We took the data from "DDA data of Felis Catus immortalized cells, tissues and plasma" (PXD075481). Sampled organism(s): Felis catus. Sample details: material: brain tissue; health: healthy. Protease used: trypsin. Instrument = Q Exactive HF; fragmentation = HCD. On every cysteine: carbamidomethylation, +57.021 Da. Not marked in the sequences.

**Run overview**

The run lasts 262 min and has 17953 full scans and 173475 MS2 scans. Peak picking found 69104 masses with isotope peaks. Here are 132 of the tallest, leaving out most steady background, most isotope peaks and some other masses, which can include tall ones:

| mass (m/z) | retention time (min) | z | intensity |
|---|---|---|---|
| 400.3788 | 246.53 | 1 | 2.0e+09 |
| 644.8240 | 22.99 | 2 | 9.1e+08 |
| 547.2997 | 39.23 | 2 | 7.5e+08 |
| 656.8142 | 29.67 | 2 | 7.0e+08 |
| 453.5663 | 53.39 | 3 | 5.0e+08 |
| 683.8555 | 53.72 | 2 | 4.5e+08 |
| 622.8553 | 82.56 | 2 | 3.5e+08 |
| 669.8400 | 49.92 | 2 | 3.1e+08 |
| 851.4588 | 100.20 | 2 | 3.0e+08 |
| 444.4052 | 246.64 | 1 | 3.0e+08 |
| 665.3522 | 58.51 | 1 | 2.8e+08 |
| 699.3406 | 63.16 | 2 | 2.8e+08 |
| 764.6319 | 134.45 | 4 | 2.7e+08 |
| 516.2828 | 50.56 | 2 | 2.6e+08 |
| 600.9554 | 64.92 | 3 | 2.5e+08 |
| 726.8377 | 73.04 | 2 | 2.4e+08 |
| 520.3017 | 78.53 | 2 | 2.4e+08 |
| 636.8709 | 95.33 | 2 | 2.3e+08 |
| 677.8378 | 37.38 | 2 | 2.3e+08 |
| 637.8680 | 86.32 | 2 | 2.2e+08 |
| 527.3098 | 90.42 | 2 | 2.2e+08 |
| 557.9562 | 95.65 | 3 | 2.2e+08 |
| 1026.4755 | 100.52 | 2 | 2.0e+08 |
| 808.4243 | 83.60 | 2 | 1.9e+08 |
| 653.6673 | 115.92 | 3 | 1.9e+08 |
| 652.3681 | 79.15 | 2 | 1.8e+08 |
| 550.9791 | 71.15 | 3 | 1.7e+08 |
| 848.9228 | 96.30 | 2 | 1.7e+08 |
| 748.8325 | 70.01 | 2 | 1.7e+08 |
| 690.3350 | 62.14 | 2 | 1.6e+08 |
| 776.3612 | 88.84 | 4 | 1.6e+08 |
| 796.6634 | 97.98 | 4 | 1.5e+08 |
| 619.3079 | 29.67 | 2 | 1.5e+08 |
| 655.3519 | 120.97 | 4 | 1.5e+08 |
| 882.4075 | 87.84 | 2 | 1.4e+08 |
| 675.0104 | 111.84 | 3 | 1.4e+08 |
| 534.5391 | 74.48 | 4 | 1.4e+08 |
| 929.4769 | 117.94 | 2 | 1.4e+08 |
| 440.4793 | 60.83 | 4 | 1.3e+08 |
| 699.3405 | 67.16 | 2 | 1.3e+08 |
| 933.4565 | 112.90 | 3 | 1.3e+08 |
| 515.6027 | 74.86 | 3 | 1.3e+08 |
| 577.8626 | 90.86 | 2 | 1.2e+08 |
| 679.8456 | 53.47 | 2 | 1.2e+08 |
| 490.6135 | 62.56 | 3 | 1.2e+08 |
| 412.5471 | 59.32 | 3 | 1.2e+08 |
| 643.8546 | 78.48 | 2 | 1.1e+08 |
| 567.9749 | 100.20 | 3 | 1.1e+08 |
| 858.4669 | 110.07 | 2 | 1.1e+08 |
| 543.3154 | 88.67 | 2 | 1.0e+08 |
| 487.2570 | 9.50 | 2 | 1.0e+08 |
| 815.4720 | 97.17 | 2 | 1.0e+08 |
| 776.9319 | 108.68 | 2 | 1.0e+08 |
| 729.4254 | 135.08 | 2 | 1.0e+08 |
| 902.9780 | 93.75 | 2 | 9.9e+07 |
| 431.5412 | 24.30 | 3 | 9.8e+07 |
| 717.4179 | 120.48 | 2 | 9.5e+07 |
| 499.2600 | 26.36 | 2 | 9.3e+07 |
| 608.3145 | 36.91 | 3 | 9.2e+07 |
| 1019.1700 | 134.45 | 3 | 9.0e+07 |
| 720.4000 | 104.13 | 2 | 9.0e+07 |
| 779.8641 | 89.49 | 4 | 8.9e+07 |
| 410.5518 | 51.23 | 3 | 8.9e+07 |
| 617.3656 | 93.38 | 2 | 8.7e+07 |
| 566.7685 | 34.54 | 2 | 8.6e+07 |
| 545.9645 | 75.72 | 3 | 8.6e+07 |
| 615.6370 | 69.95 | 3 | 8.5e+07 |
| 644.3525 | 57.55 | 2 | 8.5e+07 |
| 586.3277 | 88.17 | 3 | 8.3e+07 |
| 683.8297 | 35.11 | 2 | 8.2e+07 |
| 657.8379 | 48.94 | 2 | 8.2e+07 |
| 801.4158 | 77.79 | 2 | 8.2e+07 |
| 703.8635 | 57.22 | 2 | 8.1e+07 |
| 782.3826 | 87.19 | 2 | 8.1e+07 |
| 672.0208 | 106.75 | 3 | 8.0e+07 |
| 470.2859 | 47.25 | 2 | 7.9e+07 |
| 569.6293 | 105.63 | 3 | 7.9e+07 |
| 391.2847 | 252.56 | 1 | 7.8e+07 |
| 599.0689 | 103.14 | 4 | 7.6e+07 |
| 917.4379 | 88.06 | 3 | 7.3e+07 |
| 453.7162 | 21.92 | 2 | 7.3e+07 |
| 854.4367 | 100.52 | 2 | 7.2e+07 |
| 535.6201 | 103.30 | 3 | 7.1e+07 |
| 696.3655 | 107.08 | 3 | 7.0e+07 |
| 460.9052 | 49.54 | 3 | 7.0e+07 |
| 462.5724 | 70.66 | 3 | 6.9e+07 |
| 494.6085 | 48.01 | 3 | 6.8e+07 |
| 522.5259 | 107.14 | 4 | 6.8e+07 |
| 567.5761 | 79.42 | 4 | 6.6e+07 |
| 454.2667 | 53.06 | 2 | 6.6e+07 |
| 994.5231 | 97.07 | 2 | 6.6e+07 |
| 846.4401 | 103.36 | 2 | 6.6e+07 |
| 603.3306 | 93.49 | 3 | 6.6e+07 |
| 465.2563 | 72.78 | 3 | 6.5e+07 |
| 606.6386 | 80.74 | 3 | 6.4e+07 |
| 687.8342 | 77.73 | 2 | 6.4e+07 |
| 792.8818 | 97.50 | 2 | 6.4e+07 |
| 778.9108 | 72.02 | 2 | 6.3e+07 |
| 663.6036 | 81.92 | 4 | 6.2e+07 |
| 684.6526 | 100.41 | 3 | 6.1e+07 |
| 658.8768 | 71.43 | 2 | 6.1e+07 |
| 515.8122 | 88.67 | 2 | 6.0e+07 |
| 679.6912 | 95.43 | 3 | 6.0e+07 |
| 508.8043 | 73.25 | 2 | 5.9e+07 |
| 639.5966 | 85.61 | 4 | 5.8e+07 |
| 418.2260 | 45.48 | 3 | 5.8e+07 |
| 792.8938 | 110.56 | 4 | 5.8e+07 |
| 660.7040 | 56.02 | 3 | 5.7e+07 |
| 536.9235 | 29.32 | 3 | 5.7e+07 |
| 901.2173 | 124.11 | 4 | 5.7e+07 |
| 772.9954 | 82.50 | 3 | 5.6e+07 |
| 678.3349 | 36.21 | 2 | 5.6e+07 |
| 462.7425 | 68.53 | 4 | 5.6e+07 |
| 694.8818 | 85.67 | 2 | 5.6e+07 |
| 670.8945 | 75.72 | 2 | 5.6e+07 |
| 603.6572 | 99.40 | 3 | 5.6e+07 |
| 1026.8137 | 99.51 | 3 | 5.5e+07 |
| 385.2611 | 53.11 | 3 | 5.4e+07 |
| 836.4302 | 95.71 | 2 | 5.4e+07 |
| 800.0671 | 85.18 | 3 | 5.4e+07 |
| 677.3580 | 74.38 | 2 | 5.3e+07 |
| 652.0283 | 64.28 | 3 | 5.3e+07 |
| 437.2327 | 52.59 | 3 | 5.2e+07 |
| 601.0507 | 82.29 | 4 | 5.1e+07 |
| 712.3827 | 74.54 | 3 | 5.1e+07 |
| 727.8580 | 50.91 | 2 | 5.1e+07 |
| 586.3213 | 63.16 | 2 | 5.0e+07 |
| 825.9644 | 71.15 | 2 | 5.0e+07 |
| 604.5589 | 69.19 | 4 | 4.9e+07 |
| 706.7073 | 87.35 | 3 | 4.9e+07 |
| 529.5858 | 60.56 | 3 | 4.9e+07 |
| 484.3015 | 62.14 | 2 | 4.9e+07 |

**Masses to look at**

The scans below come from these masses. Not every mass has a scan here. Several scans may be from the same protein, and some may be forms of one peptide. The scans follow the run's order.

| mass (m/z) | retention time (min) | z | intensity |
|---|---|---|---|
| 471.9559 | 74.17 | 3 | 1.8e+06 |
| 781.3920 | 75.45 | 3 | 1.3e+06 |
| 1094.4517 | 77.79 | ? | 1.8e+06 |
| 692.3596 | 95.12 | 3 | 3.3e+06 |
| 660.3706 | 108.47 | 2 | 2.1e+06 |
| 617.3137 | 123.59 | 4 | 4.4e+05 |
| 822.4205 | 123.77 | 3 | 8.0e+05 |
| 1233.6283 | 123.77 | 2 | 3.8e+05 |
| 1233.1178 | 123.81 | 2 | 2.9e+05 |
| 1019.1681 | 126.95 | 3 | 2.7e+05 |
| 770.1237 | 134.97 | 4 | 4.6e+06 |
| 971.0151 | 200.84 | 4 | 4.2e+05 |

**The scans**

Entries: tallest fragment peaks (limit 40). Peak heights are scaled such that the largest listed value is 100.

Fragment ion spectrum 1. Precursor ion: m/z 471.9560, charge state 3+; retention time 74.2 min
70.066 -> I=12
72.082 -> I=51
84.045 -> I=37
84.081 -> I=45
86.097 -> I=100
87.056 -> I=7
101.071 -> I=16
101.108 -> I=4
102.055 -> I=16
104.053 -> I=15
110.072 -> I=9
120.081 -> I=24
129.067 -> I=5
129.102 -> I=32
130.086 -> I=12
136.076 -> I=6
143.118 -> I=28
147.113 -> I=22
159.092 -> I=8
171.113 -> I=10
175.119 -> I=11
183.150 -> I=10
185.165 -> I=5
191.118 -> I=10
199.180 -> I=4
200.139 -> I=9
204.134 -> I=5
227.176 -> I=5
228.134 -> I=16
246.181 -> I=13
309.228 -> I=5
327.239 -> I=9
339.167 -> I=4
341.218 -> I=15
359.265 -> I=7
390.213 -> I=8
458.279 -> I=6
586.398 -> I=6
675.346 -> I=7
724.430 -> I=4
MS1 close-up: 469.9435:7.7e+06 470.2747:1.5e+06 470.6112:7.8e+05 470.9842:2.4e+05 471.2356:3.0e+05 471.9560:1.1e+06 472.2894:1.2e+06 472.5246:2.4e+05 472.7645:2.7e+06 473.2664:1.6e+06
Interpretation: KVVMEQLNLLVK
Confidence: secure
Source protein: Mannose-6-phosphate isomerase (MPI, A0ABI8A0S1)
Ions assigned: V immonium = 72.082, E-H2O immonium = 84.045, K-NH3 immonium = 84.081, L/I immonium = 86.097, N immonium = 87.056, Q immonium = 101.071, a1 = 101.108, E immonium = 102.055, M immonium = 104.053, y1-H2O = 129.102, y1-NH3 = 130.086, y1 = 147.113, int(LL-CO) = 199.180, int(LN-CO) = 200.139, int(LL) = 227.176, int(LN) = 228.134, y2 = 246.181, b3-H2O = 309.228, b3 = 327.239, int(LNL) = 341.218, y3 = 359.265, b4 = 458.279, y5 = 586.398

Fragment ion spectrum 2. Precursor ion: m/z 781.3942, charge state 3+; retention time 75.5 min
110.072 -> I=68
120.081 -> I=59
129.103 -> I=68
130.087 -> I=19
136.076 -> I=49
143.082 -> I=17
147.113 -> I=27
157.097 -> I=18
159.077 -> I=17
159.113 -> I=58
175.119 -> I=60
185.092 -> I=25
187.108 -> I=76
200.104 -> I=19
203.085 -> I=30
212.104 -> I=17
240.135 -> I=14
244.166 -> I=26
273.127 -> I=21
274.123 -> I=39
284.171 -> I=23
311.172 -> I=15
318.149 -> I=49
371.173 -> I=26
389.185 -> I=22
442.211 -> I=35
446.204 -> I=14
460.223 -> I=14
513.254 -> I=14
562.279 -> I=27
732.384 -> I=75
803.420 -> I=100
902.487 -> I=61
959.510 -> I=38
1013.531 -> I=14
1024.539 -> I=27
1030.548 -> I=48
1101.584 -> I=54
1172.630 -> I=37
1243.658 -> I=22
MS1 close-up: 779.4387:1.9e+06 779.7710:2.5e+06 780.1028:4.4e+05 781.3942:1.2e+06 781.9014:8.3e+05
Interpretation: GGPGSAVSPYPSFNPSSDVAALHK
Confidence: uncertain
Source protein: Annexin (ANXA1, A0ABI7YAP7), if the peptide is right
Ions assigned: H immonium = 110.072, F immonium = 120.081, y1-H2O = 129.103, y1-NH3 = 130.087, Y immonium = 136.076, y1 = 147.113, b3 = 212.104, y2 = 284.171, int(PSFN) = 446.204, y10 = 1024.539
Looks chimeric with: SVMAAAQVAGLNCLR, charge 2, m/z 780.90; its peaks: y1 = 175.119, b2 = 187.108, b3 = 318.149, b4 = 389.185, b5 = 460.223, y4 = 562.279, y6 = 732.384, y7 = 803.420, y8 = 902.487, y9 = 1030.548, y10 = 1101.584, y12 = 1243.658

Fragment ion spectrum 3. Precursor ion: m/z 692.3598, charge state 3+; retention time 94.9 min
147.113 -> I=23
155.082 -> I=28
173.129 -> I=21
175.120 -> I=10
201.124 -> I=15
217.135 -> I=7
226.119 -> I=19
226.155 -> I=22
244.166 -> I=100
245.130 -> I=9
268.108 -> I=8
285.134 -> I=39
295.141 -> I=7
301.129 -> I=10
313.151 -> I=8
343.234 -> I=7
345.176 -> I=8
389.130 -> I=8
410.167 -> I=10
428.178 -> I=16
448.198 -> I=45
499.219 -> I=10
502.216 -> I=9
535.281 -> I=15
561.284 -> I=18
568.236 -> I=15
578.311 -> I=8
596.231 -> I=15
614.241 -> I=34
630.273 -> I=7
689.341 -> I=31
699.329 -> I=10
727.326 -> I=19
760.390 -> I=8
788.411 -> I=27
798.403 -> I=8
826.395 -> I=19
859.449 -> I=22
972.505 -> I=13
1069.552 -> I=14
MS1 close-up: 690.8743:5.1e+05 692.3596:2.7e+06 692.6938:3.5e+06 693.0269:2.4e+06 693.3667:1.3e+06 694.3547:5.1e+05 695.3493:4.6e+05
Interpretation: FHYLQVAFPGASDADLVPK
Confidence: secure
Source protein: ArfGAP with dual PH domains 1 (ADAP1, A0ABI7W9W0)
Ions assigned: y1 = 147.113, int(PG) = 155.082, int(FP-CO) = 217.135, int(PGA) = 226.119, y2-H2O = 226.155, y2 = 244.166, int(FP) = 245.130, b2 = 285.134, int(HY) = 301.129, int(PGAS) = 313.151, y3 = 343.234, b5^2+ = 345.176, int(SDAD) = 389.130, int(PGASD) = 428.178, b3 = 448.198, y11^2+ = 535.281, b4 = 561.284, b5 = 689.341, b6 = 788.411, b7 = 859.449, y10 = 972.505, y11 = 1069.552

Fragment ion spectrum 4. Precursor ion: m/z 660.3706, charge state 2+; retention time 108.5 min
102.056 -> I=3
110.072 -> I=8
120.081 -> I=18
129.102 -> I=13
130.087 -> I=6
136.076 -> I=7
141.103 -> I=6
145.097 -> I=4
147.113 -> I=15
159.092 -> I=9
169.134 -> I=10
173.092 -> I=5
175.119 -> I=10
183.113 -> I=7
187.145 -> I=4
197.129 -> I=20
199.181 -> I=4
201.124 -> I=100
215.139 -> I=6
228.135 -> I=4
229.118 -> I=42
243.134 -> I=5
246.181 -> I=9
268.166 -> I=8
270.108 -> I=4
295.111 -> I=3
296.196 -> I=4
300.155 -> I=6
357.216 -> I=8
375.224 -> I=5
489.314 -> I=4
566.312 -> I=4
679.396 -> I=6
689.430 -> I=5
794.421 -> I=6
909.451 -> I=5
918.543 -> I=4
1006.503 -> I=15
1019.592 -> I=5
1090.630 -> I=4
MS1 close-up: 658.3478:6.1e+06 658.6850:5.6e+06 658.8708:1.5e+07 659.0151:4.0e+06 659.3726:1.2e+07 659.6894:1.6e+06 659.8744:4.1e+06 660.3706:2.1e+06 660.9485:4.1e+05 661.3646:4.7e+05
Interpretation: LTVPDDLLMFR
Confidence: probable
Source protein: Mannose-6-phosphate isomerase (MPI, A0ABI8A0S1)
Ions assigned: F immonium = 120.081, y1 = 175.119, a2 = 187.145, b2-H2O = 197.129, b2 = 215.139, b3-H2O = 296.196, y4 = 566.312, y5 = 679.396, y6 = 794.421, y7 = 909.451, y8 = 1006.503

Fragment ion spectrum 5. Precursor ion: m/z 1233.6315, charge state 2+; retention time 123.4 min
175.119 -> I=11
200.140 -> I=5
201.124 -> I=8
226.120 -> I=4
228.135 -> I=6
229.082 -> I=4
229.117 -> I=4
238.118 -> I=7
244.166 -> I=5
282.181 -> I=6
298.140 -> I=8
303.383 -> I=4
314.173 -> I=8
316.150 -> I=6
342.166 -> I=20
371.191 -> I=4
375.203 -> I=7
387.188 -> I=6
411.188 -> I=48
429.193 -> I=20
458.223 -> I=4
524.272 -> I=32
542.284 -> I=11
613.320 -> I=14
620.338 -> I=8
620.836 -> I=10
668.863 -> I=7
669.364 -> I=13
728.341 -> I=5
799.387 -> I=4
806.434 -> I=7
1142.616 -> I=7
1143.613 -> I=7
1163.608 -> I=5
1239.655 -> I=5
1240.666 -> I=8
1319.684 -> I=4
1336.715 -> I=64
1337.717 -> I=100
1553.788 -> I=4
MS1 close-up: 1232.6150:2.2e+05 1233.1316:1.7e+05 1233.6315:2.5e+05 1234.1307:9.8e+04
Interpretation: NIFVYHEDGKEIVDWFNALR selected as M+1
Confidence: uncertain
Other candidates: REHFQTHFMRLTLLQDTHR (outside chance)
Source protein: ArfGAP with dual PH domains 1 (ADAP1, A0ABI7W9W0), if the peptide is right
Ions assigned (top candidate): y1 = 175.119, a2 = 200.140, b2 = 228.135, b3 = 375.203, y6 = 806.434

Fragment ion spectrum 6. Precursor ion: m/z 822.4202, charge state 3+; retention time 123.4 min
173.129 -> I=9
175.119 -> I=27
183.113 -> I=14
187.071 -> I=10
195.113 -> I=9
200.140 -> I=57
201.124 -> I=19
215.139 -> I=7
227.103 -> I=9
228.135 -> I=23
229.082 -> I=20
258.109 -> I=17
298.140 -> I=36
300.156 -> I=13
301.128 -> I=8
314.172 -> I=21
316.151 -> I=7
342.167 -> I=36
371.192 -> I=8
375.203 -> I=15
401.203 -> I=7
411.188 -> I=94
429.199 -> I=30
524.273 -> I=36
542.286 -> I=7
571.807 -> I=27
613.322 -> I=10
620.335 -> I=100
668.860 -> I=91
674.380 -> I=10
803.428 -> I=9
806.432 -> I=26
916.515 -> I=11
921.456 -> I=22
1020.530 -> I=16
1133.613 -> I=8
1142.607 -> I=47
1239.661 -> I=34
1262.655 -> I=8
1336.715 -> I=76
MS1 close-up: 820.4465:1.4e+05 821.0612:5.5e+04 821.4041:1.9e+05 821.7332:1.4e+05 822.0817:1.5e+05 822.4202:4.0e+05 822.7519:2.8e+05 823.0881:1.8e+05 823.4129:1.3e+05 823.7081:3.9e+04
Interpretation: NIFVYHEDGKEIVDWFNALR
Confidence: probable
Source protein: ArfGAP with dual PH domains 1 (ADAP1, A0ABI7W9W0)
Ions assigned: y1 = 175.119, a2 = 200.140, b2 = 228.135, b3 = 375.203, y6 = 806.432, y7 = 921.456, y8 = 1020.530, y9 = 1133.613, y10 = 1262.655

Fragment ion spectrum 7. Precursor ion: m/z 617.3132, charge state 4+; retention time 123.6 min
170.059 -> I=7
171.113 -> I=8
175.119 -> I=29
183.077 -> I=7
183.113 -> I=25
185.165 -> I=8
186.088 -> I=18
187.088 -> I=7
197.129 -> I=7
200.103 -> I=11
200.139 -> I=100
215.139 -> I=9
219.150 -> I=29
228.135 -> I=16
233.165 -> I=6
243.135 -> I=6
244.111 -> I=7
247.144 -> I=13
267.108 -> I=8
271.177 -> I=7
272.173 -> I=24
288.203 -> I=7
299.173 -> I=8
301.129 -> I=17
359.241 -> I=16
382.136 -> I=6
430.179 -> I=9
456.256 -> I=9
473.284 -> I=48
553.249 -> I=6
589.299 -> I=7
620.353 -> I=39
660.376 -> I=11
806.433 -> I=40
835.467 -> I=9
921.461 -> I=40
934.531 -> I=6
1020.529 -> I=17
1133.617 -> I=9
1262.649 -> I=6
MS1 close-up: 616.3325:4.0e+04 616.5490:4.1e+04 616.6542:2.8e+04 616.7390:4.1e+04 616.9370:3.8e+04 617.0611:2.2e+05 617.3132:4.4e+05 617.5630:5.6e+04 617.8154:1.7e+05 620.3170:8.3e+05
Interpretation: NIFVYHEDGKEIVDWFNALR selected as M+1
Confidence: probable
Source protein: ArfGAP with dual PH domains 1 (ADAP1, A0ABI7W9W0)
Ions assigned: y1 = 175.119, int(NA) = 186.088, a2 = 200.139, int(EI-CO) = 215.139, int(FV-CO) = 219.150, b2 = 228.135, int(EI) = 243.135, int(FV) = 247.144, int(HE) = 267.108, y2-NH3 = 271.177, y2 = 288.203, int(NAL) = 299.173, int(YH) = 301.129, y3 = 359.241, int(HED) = 382.136, y4 = 473.284, y5 = 620.353, y6 = 806.433, y7 = 921.461, y8 = 1020.529, y9 = 1133.617, y10 = 1262.649

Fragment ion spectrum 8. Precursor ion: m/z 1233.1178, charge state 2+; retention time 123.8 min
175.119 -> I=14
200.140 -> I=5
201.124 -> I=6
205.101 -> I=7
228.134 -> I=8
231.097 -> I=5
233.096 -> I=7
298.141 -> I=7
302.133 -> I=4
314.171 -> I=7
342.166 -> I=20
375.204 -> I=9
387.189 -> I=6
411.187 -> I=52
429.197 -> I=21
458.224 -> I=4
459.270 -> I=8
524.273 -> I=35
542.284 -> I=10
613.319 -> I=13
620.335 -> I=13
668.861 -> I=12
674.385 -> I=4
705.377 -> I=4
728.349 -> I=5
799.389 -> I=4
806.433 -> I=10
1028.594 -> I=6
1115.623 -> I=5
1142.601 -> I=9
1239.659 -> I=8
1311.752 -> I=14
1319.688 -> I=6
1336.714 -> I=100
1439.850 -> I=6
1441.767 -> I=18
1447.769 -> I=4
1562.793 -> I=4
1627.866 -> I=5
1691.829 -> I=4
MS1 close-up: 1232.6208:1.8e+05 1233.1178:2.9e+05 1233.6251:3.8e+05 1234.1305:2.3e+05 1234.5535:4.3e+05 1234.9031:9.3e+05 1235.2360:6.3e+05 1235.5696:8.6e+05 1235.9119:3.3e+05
The same neutral mass as scan 6, at another charge and at about the same time. Recurring here: scan 6's b2, b3, y1 and y6.
Interpretation: NIFVYHEDGKEIVDWFNALR
Confidence: probable
Source protein: ArfGAP with dual PH domains 1 (ADAP1, A0ABI7W9W0)
Ions assigned: y1 = 175.119, a2 = 200.140, b2 = 228.134, b3 = 375.204, y6 = 806.433, y12 = 1447.769, y13 = 1562.793, y14 = 1691.829

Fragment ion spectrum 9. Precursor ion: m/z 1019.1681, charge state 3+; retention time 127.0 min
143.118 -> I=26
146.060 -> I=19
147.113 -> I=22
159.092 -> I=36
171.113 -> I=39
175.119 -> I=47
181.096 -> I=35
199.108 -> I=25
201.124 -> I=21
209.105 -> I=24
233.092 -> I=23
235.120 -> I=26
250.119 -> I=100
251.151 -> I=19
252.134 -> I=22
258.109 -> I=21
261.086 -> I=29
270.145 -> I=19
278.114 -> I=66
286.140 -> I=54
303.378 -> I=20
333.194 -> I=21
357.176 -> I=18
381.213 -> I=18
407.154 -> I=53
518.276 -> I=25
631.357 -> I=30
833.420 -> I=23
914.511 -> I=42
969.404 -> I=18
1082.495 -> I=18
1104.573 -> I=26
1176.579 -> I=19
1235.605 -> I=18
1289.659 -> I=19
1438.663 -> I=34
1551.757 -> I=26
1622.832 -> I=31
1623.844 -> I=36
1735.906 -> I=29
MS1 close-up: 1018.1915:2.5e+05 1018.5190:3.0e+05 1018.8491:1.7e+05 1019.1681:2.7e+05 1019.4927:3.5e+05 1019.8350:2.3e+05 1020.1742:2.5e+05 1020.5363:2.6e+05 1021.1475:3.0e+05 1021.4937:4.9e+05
Interpretation: VADALTQAVAHMDDLPTAMSALSDLHAYK
Confidence: probable
Source protein: Hemoglobin subunit alpha (HBA, P07405) (or a close relative)
Ions assigned: a2 = 143.118, y1 = 147.113, b2 = 171.113, int(PTA-H2O) = 252.134, int(ADA) = 258.109, int(PTA) = 270.145, b3 = 286.140, b4 = 357.176, y3 = 381.213, y4 = 518.276, y5 = 631.357, y7 = 833.420, y10 = 1104.573, y11 = 1235.605, b14 = 1438.663, b15 = 1551.757

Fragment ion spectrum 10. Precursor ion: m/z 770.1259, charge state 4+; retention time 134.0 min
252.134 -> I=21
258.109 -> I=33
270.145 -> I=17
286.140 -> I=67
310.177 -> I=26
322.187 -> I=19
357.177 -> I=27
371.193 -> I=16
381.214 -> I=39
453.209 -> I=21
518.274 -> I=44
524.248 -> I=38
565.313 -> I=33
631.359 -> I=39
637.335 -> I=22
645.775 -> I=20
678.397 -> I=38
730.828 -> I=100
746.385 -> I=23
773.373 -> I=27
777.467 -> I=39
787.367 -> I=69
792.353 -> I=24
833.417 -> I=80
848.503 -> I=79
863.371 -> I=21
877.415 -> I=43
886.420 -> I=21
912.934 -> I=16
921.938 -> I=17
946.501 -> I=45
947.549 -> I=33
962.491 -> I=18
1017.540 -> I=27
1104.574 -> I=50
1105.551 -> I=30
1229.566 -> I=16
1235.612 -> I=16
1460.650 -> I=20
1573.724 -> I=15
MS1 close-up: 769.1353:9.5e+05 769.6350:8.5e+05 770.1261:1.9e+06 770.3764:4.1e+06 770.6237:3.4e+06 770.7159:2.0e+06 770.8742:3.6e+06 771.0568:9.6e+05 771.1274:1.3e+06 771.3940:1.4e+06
Interpretation: no peptide assigned

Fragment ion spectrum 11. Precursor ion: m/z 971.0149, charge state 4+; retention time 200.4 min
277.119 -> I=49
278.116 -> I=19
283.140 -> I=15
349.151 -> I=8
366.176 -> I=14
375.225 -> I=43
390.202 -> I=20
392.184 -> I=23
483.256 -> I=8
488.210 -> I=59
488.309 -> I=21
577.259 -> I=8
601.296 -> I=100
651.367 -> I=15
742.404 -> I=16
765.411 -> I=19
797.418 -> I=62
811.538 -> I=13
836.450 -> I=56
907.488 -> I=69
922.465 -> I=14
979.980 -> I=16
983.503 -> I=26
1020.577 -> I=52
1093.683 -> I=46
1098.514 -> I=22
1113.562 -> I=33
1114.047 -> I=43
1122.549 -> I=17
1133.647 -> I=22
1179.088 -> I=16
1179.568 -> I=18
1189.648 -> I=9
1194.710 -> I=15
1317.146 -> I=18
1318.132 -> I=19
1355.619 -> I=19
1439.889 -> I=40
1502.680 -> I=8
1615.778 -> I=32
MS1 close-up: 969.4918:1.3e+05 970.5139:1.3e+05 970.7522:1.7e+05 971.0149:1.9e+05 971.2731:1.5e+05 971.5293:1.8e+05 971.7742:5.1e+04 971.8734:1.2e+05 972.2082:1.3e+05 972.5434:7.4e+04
Interpretation: RTDDIPVWDQEFLKVDQGTLFELILAANYLDIK selected as M+2
Confidence: secure
Source protein: S-phase kinase-associated protein 1 (SKP1, A0ABI7Z9Y1)
Ions assigned: int(EF) = 277.119, int(ANY) = 349.151, y3 = 375.225, b7-H2O^2+ = 390.202, int(YLD) = 392.184, b4 = 488.210, y4 = 488.309, b5 = 601.296, y5 = 651.367, y6 = 765.411, b7 = 797.418, y7 = 836.450, y8 = 907.488, b8 = 983.503, y9 = 1020.577, b9 = 1098.514, b19-H2O^2+ = 1113.562, b19-NH3^2+ = 1114.047, b19^2+ = 1122.549, y10 = 1133.647, b20^2+ = 1179.088, b22^2+ = 1317.146, b11 = 1355.619, b12 = 1502.680, b13 = 1615.778

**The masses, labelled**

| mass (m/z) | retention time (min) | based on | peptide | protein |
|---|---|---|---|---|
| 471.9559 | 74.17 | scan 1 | KVVMEQLNLLVK | MPI |
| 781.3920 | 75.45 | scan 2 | GGPGSAVSPYPSFNPSSDVAALHK (uncertain) | ANXA1, if the peptide is right |
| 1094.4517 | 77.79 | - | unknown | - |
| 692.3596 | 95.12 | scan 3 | FHYLQVAFPGASDADLVPK | ADAP1 |
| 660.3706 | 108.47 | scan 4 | LTVPDDLLMFR | MPI |
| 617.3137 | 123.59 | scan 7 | NIFVYHEDGKEIVDWFNALR selected as M+1 | ADAP1 |
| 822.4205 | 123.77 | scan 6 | NIFVYHEDGKEIVDWFNALR | ADAP1 |
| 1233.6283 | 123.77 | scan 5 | NIFVYHEDGKEIVDWFNALR selected as M+1 (only a guess) | ADAP1, if the peptide is right |
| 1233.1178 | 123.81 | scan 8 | NIFVYHEDGKEIVDWFNALR | ADAP1 |
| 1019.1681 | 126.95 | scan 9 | VADALTQAVAHMDDLPTAMSALSDLHAYK | HBA (or a close relative) |
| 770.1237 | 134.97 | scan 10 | unknown | - |
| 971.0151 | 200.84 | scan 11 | RTDDIPVWDQEFLKVDQGTLFELILAANYLDIK selected as M+2 | SKP1 |

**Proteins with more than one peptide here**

- Scans 1 and 4: 2 peptides of Mannose-6-phosphate isomerase (MPI, A0ABI8A0S1). These scans cover residues 207-218 and 406-416 of its 421 residues.
- Scans 3, 6, 7 and 8: 2 peptides of ArfGAP with dual PH domains 1 (ADAP1, A0ABI7W9W0). These scans cover residues 274-293 and 297-315 of its 441 residues. Scan 5 may belong here too.